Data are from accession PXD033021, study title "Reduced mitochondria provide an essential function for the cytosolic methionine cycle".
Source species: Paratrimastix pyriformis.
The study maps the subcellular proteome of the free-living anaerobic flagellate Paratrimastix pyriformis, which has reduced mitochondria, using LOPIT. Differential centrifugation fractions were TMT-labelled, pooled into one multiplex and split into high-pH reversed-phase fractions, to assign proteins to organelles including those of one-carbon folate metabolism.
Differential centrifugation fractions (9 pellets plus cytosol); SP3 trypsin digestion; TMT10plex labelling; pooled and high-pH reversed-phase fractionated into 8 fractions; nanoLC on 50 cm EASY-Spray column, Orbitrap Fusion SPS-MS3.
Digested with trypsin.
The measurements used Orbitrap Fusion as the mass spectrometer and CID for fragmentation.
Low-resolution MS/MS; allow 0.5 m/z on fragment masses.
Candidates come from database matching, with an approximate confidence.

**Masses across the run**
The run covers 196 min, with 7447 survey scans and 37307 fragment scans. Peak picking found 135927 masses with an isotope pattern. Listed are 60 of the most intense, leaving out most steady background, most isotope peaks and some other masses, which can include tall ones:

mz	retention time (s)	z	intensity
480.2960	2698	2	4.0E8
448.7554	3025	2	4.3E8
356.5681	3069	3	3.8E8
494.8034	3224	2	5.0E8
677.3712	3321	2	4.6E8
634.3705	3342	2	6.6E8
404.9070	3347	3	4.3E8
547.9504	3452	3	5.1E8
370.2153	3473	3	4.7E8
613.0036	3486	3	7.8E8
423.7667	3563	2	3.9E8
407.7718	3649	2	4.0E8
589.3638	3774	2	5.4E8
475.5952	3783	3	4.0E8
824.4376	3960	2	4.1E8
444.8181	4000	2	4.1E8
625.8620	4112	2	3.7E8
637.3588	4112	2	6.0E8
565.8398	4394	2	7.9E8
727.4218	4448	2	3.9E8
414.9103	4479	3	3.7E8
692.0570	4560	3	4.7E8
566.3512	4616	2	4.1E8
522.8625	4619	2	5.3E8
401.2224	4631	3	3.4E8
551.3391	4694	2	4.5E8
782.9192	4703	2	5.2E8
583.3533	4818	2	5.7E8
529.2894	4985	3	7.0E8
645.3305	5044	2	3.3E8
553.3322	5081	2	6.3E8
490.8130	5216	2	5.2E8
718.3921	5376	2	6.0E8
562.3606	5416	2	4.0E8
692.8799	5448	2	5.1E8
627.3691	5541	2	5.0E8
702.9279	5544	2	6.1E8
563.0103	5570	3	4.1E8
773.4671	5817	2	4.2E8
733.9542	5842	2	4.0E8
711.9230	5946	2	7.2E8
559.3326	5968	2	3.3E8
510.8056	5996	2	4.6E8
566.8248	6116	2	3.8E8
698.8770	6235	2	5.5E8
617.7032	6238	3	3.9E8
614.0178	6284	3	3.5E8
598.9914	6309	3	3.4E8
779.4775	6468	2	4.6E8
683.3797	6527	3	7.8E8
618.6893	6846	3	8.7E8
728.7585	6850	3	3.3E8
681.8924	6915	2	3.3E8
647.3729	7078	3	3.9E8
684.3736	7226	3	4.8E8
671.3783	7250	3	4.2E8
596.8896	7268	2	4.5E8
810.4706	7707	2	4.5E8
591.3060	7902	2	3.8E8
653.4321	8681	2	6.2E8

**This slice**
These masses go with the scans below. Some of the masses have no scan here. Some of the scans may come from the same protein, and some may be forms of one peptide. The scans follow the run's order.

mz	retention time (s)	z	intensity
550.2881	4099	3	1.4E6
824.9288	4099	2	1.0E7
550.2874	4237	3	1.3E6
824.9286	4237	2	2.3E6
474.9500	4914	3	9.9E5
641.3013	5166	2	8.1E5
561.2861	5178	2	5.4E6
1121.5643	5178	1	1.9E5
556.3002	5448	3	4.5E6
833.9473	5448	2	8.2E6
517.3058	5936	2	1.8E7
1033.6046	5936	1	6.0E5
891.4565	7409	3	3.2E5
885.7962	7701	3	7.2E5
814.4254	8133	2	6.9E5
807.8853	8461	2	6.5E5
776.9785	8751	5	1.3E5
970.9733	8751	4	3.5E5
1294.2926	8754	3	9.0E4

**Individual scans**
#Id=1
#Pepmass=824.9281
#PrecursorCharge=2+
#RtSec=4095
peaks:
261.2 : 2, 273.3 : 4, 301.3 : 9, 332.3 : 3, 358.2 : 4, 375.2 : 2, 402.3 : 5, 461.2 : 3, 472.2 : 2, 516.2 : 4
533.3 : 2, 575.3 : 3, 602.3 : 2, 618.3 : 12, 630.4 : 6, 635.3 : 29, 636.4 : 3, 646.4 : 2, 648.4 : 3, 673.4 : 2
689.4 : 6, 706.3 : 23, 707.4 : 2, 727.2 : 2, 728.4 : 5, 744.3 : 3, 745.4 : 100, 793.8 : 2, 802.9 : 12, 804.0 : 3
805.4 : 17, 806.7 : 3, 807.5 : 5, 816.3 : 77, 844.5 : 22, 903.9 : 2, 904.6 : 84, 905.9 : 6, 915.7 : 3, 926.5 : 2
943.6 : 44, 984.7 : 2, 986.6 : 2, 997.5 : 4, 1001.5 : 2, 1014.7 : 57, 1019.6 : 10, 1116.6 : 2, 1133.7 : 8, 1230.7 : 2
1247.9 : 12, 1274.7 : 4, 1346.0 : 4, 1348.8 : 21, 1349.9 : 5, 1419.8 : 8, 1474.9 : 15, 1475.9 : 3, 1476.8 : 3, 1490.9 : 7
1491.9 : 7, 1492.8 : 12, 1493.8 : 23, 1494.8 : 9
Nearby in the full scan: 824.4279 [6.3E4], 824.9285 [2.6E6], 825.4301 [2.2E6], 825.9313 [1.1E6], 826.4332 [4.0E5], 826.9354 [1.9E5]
Peptide call: [+229.1629]-ATNNDVVAPYAQ[+0.9840]R (firm, 99%)
Source protein: Glutamate dehydrogenase (PAPYR_6291, A0ABQ8UHX7)
Peak annotations: 375.2 y3, 635.3 y5, 706.3 y6, 805.4 y7, 904.6 y8, 1019.6 y9, 1133.7 y10, 1247.9 y11, 1348.8 y12, 301.3 b1, 402.3 b2, 516.2 b3, 630.4 b4, 745.4 b5, 844.5 b6, 943.6 b7, 1014.7 b8, 1274.7 b10, 1474.9 b12, 358.2 y3-NH3, 689.4 y6-NH3, 1001.5 y9-H2O, 1116.6 y10-NH3, 1230.7 y11-NH3, 728.4 b5-NH3, 926.5 b7-NH3, 997.5 b8-NH3, 273.3 a1, 915.7 a7, 986.6 a8, 816.3 precursor-H2O²⁺, 636.4 y5 isotope, 707.4 y6 isotope, 1349.9 y12 isotope, 1475.9 b12 isotope

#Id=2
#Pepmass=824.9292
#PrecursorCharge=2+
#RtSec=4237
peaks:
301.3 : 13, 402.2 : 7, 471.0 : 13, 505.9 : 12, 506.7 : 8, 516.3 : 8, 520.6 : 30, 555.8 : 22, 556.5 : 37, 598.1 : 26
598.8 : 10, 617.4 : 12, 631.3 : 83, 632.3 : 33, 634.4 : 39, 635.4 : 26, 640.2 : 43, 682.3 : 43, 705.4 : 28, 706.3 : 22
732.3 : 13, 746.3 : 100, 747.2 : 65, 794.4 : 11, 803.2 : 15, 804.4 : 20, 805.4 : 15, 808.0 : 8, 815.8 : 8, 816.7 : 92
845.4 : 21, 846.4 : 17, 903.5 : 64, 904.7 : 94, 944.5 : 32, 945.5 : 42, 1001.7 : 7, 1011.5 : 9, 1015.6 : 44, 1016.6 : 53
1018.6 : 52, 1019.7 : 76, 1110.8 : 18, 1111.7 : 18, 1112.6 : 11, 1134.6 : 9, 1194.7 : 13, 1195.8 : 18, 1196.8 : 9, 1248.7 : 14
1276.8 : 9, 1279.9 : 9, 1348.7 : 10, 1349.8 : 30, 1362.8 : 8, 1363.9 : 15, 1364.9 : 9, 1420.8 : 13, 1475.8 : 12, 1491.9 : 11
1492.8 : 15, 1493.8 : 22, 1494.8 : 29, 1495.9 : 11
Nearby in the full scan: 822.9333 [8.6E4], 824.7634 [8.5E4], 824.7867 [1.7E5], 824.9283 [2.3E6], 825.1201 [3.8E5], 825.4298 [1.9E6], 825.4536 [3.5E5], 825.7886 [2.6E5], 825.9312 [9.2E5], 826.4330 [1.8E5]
Same precursor as scan 1, but 2 min later. A modification may sit on another residue here, which would move the fragments between the two sites. Shared peaks include scan 1's b1, b2, b3 and y12.
Peptide call: [+229.1629]-ATNN[+0.9840]DVVAPYAQR (firm, 98%)
Source protein: Glutamate dehydrogenase (PAPYR_6291, A0ABQ8UHX7)
Peak annotations: 634.4 y5, 705.4 y6, 804.4 y7, 903.5 y8, 1018.6 y9, 1348.7 y12, 301.3 b1, 402.2 b2, 516.3 b3, 631.3 b4, 746.3 b5, 845.4 b6, 944.5 b7, 1015.6 b8, 617.4 y5-NH3, 1001.7 y9-NH3, 815.8 precursor-H2O²⁺, 632.3 b4 isotope

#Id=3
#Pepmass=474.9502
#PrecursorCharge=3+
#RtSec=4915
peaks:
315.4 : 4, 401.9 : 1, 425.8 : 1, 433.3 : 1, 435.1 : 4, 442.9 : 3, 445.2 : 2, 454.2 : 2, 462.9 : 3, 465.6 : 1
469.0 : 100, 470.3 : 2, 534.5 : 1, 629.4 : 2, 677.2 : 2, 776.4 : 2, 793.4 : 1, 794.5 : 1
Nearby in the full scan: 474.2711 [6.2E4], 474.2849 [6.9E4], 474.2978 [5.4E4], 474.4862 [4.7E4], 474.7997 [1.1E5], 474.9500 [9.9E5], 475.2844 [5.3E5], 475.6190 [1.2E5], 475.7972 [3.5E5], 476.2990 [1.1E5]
Peptide call: [+229.1629]-NFEGVLTGK[+229.1629] (firm, 98%)
Source protein: Glutamate dehydrogenase (PAPYR_6291, A0ABQ8UHX7)
Peak annotations: 776.4 b5, 315.4 y4-H2O²⁺, 469.0 precursor-H2O³⁺

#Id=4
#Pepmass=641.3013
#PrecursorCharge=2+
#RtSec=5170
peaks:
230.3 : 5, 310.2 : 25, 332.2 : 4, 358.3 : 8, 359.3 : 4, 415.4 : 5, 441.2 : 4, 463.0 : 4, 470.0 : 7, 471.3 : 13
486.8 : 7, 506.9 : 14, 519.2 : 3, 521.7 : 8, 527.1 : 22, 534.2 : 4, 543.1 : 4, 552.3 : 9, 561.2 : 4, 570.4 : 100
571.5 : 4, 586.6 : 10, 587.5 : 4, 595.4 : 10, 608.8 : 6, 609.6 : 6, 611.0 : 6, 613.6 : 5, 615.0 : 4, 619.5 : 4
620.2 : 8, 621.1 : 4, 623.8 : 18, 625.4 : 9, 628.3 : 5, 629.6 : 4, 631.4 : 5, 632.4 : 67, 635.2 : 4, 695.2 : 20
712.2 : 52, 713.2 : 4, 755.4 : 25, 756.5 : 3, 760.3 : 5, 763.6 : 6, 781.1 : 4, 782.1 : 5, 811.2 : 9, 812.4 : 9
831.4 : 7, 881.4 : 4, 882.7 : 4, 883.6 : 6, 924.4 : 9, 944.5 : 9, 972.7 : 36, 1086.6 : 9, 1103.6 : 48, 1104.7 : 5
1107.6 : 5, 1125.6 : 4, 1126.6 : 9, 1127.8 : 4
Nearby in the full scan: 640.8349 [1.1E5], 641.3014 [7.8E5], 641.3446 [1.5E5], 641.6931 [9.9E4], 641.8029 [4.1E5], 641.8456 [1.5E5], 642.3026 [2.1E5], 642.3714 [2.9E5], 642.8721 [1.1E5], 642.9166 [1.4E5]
Peptide call: [+229.1629]-QLVANGC[+57.0215]MC[+57.0215] (firm, 99%)
Source protein: Glutamate dehydrogenase (PAPYR_6291, A0ABQ8UHX7)
Peak annotations: 310.2 y2, 470.0 y3, 527.1 y4, 712.2 y6, 811.2 y7, 924.4 y8, 358.3 b1, 471.3 b2, 570.4 b3, 755.4 b5, 972.7 b7, 1103.6 b8, 695.2 y6-NH3, 552.3 b3-H2O, 1086.6 b8-NH3, 944.5 a7, 632.4 precursor-H2O²⁺, 571.5 b3 isotope, 713.2 y6 isotope, 756.5 b5 isotope, 1104.7 b8 isotope

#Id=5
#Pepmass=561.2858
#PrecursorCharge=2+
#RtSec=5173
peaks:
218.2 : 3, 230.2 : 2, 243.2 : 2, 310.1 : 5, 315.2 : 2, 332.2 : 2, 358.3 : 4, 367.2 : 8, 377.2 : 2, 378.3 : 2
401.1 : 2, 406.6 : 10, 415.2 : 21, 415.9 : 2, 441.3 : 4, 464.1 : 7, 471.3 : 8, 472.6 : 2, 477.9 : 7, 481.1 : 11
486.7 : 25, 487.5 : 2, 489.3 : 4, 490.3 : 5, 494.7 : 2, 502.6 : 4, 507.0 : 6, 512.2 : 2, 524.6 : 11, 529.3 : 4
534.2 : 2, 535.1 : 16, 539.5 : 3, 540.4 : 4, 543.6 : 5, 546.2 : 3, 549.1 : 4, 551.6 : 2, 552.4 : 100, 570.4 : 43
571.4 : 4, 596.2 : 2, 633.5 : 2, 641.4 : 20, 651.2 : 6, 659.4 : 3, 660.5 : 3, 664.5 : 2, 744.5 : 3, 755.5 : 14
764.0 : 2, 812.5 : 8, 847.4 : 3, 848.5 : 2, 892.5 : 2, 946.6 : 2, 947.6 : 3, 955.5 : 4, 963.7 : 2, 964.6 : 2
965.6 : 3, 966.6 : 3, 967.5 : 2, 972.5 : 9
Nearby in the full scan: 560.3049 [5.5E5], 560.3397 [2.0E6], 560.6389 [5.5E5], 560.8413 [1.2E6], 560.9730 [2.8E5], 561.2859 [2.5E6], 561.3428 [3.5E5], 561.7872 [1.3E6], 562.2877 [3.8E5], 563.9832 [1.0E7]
Against scan 4, this peptide measures about 160.03 Da lighter. Shared peaks include that scan's b1, b2, b3, b5 and b7. Moved by the same mass: scan 4's y3 to 310.1 (y2 here), y4 to 367.2 (y3 here), y7 to 651.2 (y6 here).
Peptide call: [+229.1629]-QLVANGC[+57.0215]M (firm, 99%)
Source protein: Glutamate dehydrogenase (PAPYR_6291, A0ABQ8UHX7)
Peak annotations: 310.1 y2, 367.2 y3, 481.1 y4, 651.2 y6, 358.3 b1, 471.3 b2, 570.4 b3, 641.4 b4, 755.5 b5, 812.5 b6, 972.5 b7, 464.1 y4-NH3, 535.1 y5-NH3, 955.5 b7-NH3, 571.4 b3 isotope

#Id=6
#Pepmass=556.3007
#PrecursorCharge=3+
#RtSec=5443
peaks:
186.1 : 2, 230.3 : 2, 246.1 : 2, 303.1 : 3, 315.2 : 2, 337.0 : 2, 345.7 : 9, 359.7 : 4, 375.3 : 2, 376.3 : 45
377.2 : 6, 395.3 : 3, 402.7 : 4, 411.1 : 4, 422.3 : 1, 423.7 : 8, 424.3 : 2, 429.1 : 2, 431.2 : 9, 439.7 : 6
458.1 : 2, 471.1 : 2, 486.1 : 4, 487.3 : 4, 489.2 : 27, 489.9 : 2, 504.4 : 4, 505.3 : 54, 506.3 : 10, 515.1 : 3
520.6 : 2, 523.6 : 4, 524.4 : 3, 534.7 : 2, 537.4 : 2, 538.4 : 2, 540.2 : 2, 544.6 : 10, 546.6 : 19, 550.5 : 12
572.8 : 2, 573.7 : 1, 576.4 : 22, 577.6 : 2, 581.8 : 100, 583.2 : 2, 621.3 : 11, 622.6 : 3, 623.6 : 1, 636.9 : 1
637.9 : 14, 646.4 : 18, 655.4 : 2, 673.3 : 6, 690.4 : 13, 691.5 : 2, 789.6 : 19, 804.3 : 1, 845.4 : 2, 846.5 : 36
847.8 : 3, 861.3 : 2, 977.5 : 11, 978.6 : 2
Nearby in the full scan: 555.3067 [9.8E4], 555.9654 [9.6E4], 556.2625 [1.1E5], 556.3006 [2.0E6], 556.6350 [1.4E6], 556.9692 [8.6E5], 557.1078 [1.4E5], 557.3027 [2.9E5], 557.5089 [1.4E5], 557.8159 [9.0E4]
Peptide call: [+229.1629]-IYDPAGMNAEK[+229.1629] (firm, 99%)
Source protein: Glutamate dehydrogenase (PAPYR_6291, A0ABQ8UHX7)
Peak annotations: 376.3 y1, 505.3 y2, 576.4 y3, 690.4 y4, 345.7 y4²⁺, 439.7 y6²⁺, 621.3 b3, 789.6 b5, 395.3 b5²⁺, 846.5 b6, 423.7 b6²⁺, 977.5 b7, 489.2 b7²⁺, 546.6 b8²⁺, 646.4 b10²⁺, 487.3 y2-H2O, 537.4 b8-H2O²⁺, 315.2 a1, 431.2 y6-NH3²⁺ or y6-H2O²⁺, 550.5 precursor-H2O³⁺, 377.2 y1 isotope, 691.5 y4 isotope, 978.6 b7 isotope

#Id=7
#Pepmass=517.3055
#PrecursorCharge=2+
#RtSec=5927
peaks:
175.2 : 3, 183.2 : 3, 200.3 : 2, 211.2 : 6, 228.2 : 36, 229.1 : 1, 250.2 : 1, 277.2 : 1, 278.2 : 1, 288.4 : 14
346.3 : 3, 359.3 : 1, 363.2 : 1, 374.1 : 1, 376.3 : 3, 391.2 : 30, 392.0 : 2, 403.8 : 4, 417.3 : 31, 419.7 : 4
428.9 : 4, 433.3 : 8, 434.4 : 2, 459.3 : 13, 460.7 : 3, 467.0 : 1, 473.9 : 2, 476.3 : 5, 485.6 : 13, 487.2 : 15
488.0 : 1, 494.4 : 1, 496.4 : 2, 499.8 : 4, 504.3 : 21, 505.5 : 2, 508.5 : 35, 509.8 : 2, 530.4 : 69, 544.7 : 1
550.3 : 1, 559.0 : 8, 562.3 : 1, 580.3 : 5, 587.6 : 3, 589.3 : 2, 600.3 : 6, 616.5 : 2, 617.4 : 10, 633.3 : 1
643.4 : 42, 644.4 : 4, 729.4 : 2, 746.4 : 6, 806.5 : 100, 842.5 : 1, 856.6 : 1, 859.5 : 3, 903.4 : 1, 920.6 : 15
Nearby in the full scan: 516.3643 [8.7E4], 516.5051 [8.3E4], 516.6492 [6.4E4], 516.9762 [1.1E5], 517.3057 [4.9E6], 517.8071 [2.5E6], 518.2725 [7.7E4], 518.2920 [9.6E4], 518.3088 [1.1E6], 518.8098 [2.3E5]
Peptide call: INYLLELR (firm, 99%)
Source protein: Glutamate dehydrogenase (PAPYR_6291, A0ABQ8UHX7)
Peak annotations: 175.2 y1, 288.4 y2, 417.3 y3, 530.4 y4, 643.4 y5, 806.5 y6, 403.8 y6²⁺, 920.6 y7, 228.2 b2, 391.2 b3, 504.3 b4, 617.4 b5, 746.4 b6, 859.5 b7, 211.2 b2-NH3, 487.2 b4-NH3, 600.3 b5-NH3, 729.4 b6-NH3, 476.3 a4, 508.5 precursor-H2O²⁺, 505.5 b4 isotope, 644.4 y5 isotope

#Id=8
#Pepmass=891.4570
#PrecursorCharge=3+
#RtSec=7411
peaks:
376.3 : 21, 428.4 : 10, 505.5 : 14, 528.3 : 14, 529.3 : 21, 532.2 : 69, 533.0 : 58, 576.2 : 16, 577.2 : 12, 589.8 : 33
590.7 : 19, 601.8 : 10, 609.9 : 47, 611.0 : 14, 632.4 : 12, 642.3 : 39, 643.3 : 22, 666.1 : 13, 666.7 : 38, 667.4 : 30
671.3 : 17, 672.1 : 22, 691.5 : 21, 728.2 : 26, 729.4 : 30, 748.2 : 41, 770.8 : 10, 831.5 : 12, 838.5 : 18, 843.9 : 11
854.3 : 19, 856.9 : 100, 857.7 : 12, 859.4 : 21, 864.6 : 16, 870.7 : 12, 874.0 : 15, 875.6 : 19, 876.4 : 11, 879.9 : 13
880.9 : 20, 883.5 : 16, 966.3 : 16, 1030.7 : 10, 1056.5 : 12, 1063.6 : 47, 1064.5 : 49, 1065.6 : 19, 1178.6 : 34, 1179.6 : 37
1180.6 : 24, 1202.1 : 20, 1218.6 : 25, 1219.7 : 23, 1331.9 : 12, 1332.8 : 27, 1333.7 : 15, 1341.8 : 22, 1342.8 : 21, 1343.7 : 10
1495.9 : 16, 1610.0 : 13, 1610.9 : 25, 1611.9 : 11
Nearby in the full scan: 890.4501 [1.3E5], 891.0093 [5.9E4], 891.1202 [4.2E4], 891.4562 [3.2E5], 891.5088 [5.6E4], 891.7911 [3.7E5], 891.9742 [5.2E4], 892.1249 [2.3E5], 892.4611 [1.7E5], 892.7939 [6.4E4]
Compared with scan 6, the neutral mass is about 1005.47 Da heavier. Shared peaks include that scan's y1, y2 and y3.
Peptide call: [+229.1629]-VVTISGPDGYIYDPAGM[+15.9949]N[+0.9840]AEK[+229.1629] (good, 95%)
Source protein: Glutamate dehydrogenase (PAPYR_6291, A0ABQ8UHX7)
Peak annotations: 376.3 y1, 505.5 y2, 576.2 y3, 691.5 y4, 838.5 y5, 966.3 y7, 1063.6 y8, 532.2 y8²⁺, 1178.6 y9, 589.8 y9²⁺, 1341.8 y10, 671.3 y10²⁺, 728.2 y11²⁺, 428.4 b2, 529.3 b3, 642.3 b4, 729.4 b5, 883.5 b7, 1218.6 b10, 609.9 b10²⁺, 1331.9 b11, 666.7 b11²⁺, 748.2 b12²⁺, 1610.0 b13, 854.3 b14²⁺, 1219.7 b10 isotope, 1342.8 y10 isotope

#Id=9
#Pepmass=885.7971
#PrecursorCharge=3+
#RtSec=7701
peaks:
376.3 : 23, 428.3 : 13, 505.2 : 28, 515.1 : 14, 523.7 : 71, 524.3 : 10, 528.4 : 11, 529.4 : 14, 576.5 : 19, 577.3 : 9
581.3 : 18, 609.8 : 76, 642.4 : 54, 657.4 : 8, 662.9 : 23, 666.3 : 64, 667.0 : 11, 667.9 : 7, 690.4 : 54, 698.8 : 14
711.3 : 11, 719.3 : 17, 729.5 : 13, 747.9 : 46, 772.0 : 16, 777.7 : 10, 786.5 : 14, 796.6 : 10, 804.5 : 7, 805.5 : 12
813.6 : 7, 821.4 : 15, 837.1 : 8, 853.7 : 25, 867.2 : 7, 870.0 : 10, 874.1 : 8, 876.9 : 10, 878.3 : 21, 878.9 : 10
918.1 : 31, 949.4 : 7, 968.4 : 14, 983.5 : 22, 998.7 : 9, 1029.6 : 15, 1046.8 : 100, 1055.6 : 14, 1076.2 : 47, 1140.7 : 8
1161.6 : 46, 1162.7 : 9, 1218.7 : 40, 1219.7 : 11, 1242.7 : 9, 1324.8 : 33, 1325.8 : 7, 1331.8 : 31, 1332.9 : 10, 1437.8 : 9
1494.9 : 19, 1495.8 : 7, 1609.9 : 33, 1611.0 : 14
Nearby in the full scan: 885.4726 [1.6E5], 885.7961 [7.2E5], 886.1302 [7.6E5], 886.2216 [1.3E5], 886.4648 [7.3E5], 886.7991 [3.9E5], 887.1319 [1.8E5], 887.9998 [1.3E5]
Compared with scan 6, the neutral mass is about 988.49 Da heavier. The peaks in common include that scan's y1, y2, y3 and y4. Moved by the same mass, divided by the ion's charge: scan 6's b3 to 1609.9 (b13 here), b6²⁺ to 918.1 (b16²⁺ here), b7²⁺ to 983.5 (b17²⁺ here), b10²⁺ to 1140.7 (b20²⁺ here).
Peptide call: [+229.1629]-VVTISGPDGYIYDPAGMNAEK[+229.1629] (firm, 99%)
Source protein: Glutamate dehydrogenase (PAPYR_6291, A0ABQ8UHX7)
Peak annotations: 376.3 y1, 505.2 y2, 576.5 y3, 690.4 y4, 821.4 y5, 949.4 y7, 1046.8 y8, 523.7 y8²⁺, 1161.6 y9, 581.3 y9²⁺, 1324.8 y10, 662.9 y10²⁺, 1437.8 y11, 719.3 y11²⁺, 428.3 b2, 529.4 b3, 642.4 b4, 729.5 b5, 786.5 b6, 998.7 b8, 1055.6 b9, 1218.7 b10, 609.8 b10²⁺, 1331.8 b11, 666.3 b11²⁺, 1494.9 b12, 747.9 b12²⁺, 1609.9 b13, 805.5 b13²⁺, 918.1 b16²⁺, 983.5 b17²⁺, 1076.2 b19²⁺, 1140.7 b20²⁺, 804.5 y5-NH3, 1029.6 y8-NH3, 657.4 b11-H2O²⁺, 796.6 b13-H2O²⁺, 1162.7 y9 isotope, 1219.7 b10 isotope, 1325.8 y10 isotope, 1332.9 b11 isotope, 1495.8 b12 isotope, 1611.0 b13 isotope

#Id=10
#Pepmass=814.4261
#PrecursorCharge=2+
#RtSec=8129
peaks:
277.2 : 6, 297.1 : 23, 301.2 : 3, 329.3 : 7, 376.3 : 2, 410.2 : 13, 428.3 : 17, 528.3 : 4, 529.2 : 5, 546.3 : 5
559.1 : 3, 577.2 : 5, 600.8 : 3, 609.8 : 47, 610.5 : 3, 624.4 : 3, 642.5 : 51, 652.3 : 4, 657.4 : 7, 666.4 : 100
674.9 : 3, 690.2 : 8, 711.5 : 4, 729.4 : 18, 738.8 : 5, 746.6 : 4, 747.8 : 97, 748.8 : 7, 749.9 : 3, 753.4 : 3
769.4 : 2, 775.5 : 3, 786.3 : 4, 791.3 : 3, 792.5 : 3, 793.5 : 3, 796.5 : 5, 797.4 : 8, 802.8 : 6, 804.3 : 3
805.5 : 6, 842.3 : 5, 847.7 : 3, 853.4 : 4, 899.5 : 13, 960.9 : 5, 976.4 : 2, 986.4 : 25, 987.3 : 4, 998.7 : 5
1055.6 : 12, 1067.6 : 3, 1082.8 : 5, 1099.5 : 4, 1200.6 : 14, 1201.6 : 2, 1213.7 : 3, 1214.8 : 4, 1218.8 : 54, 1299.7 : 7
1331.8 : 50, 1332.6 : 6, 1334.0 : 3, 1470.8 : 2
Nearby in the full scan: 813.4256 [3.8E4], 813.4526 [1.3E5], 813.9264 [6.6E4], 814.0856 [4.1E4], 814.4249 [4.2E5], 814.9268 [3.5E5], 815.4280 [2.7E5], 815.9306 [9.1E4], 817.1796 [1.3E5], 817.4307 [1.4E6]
Against scan 9, the neutral mass is about 1027.53 Da lighter. Recurring here: scan 9's b2, b4, b5, b8, b9, b10 and b11. Shifted by that mass: that scan's y10 to 297.1 (y2 here), y11 to 410.2 (y3 here).
Peptide call: [+229.1629]-VVTISGPDGYIYD (firm, 99%)
Source protein: Glutamate dehydrogenase (PAPYR_6291, A0ABQ8UHX7)
Peak annotations: 297.1 y2, 410.2 y3, 842.3 y7, 899.5 y8, 986.4 y9, 1099.5 y10, 1200.6 y11, 1299.7 y12, 329.3 b1, 428.3 b2, 642.5 b4, 729.4 b5, 998.7 b8, 1055.6 b9, 1218.8 b10, 1331.8 b11, 624.4 b4-H2O, 711.5 b5-H2O, 301.2 a1, 805.5 precursor-H2O²⁺, 987.3 y9 isotope, 1201.6 y11 isotope

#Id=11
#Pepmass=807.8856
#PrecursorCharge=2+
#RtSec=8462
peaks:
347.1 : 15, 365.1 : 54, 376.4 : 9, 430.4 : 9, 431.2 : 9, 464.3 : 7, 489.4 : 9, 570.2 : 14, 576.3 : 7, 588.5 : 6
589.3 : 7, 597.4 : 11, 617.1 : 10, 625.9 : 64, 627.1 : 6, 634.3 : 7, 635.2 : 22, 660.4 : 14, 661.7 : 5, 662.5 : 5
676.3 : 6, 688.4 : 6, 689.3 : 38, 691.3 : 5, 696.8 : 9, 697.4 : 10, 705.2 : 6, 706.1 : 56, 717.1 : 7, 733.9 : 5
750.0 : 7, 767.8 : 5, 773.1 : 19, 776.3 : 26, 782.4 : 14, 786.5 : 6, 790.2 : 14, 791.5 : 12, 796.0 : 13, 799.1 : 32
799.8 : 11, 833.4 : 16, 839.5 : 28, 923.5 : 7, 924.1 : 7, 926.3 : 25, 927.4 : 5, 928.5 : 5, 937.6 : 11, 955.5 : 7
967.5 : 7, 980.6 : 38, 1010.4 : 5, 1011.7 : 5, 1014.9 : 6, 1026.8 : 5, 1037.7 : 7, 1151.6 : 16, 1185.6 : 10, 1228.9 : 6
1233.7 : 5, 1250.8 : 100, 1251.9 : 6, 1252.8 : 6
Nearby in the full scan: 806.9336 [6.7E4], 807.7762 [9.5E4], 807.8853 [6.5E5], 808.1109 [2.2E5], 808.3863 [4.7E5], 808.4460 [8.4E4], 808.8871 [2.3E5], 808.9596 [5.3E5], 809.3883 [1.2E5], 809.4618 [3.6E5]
Peptide call: [+229.1629]-TVC[+57.0215]VSGFGNVC[+57.0215]W (firm, 99%)
Source protein: Glutamate dehydrogenase (PAPYR_6291, A0ABQ8UHX7)
Peak annotations: 365.1 y2, 464.3 y3, 635.2 y5, 782.4 y6, 839.5 y7, 926.3 y8, 1185.6 y10, 430.4 b2, 689.3 b4, 776.3 b5, 833.4 b6, 980.6 b7, 1037.7 b8, 1151.6 b9, 1250.8 b10, 347.1 y2-H2O, 1233.7 b10-NH3, 799.1 precursor-H2O²⁺, 927.4 y8 isotope, 1251.9 b10 isotope

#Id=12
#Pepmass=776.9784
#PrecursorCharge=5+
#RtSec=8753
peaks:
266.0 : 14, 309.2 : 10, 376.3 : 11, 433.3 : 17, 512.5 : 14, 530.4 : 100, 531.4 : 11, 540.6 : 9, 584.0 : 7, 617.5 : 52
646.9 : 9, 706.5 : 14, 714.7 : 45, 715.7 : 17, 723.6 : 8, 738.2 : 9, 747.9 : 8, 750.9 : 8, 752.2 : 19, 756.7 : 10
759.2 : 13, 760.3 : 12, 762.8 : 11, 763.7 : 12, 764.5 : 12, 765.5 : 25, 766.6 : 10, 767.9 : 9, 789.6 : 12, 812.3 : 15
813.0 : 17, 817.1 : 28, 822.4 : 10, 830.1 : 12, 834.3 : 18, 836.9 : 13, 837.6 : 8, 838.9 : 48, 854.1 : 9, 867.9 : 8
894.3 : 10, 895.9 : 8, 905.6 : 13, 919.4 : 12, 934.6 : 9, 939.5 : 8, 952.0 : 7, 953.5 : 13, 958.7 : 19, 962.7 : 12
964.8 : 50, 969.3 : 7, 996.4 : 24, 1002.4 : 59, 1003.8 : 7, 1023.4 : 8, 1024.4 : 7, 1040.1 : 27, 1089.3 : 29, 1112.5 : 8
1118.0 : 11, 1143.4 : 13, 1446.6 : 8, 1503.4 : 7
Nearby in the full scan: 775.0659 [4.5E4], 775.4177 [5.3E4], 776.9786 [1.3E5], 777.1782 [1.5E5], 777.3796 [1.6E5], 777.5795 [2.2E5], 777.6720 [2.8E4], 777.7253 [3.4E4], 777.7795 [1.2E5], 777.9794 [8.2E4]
Peptide call: [+229.1629]-GC[+57.0215]MC[+57.0215]VGEGSNM[+15.9949]GC[+57.0215]TPEAIEVLQHAGLLFSPGK[+229.1629] (good, 90%)
Source protein: Glutamate dehydrogenase (PAPYR_6291, A0ABQ8UHX7)
Peak annotations: 376.3 y1, 433.3 y2, 530.4 y3, 266.0 y3²⁺, 617.5 y4, 309.2 y4²⁺, 764.5 y5, 867.9 y22³⁺, 905.6 y23³⁺, 934.6 y24³⁺, 738.2 b4, 894.3 b6, 1023.4 b7, 714.7 b11²⁺, 1143.4 b19²⁺, 1446.6 b25²⁺, 531.4 y3 isotope

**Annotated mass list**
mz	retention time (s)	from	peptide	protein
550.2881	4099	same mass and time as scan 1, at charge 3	[+229.1629]-ATNNDVVAPYAQ[+0.9840]R	Glutamate dehydrogenase (A0ABQ8UHX7)
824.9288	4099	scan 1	[+229.1629]-ATNNDVVAPYAQ[+0.9840]R	Glutamate dehydrogenase (A0ABQ8UHX7)
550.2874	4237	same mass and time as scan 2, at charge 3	[+229.1629]-ATNN[+0.9840]DVVAPYAQR	Glutamate dehydrogenase (A0ABQ8UHX7)
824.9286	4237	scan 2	[+229.1629]-ATNN[+0.9840]DVVAPYAQR	Glutamate dehydrogenase (A0ABQ8UHX7)
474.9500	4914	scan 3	[+229.1629]-NFEGVLTGK[+229.1629]	Glutamate dehydrogenase (A0ABQ8UHX7)
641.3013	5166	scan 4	[+229.1629]-QLVANGC[+57.0215]MC[+57.0215]	Glutamate dehydrogenase (A0ABQ8UHX7)
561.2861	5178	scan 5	[+229.1629]-QLVANGC[+57.0215]M	Glutamate dehydrogenase (A0ABQ8UHX7)
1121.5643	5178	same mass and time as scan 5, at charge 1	[+229.1629]-QLVANGC[+57.0215]M	Glutamate dehydrogenase (A0ABQ8UHX7)
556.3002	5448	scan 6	[+229.1629]-IYDPAGMNAEK[+229.1629]	Glutamate dehydrogenase (A0ABQ8UHX7)
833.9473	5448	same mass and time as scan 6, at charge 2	[+229.1629]-IYDPAGMNAEK[+229.1629]	Glutamate dehydrogenase (A0ABQ8UHX7)
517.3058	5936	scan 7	INYLLELR	Glutamate dehydrogenase (A0ABQ8UHX7)
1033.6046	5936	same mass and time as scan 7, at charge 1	INYLLELR	Glutamate dehydrogenase (A0ABQ8UHX7)
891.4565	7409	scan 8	[+229.1629]-VVTISGPDGYIYDPAGM[+15.9949]N[+0.9840]AEK[+229.1629]	Glutamate dehydrogenase (A0ABQ8UHX7)
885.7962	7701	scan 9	[+229.1629]-VVTISGPDGYIYDPAGMNAEK[+229.1629]	Glutamate dehydrogenase (A0ABQ8UHX7)
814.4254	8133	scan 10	[+229.1629]-VVTISGPDGYIYD	Glutamate dehydrogenase (A0ABQ8UHX7)
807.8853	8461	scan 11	[+229.1629]-TVC[+57.0215]VSGFGNVC[+57.0215]W	Glutamate dehydrogenase (A0ABQ8UHX7)
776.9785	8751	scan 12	[+229.1629]-GC[+57.0215]MC[+57.0215]VGEGSNM[+15.9949]GC[+57.0215]TPEAIEVLQHAGLLFSPGK[+229.1629]	Glutamate dehydrogenase (A0ABQ8UHX7)
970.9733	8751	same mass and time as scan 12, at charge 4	[+229.1629]-GC[+57.0215]MC[+57.0215]VGEGSNM[+15.9949]GC[+57.0215]TPEAIEVLQHAGLLFSPGK[+229.1629]	Glutamate dehydrogenase (A0ABQ8UHX7)
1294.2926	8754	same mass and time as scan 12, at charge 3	[+229.1629]-GC[+57.0215]MC[+57.0215]VGEGSNM[+15.9949]GC[+57.0215]TPEAIEVLQHAGLLFSPGK[+229.1629]	Glutamate dehydrogenase (A0ABQ8UHX7)

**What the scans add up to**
- Scans 1, 2, 3, 4, 5, 6, 7, 8, 9, 10, 11 and 12: 10 peptides of Glutamate dehydrogenase (PAPYR_6291, A0ABQ8UHX7). These scans cover residues 187-195, 232-243, 256-297 and 333-369 of its 447 residues.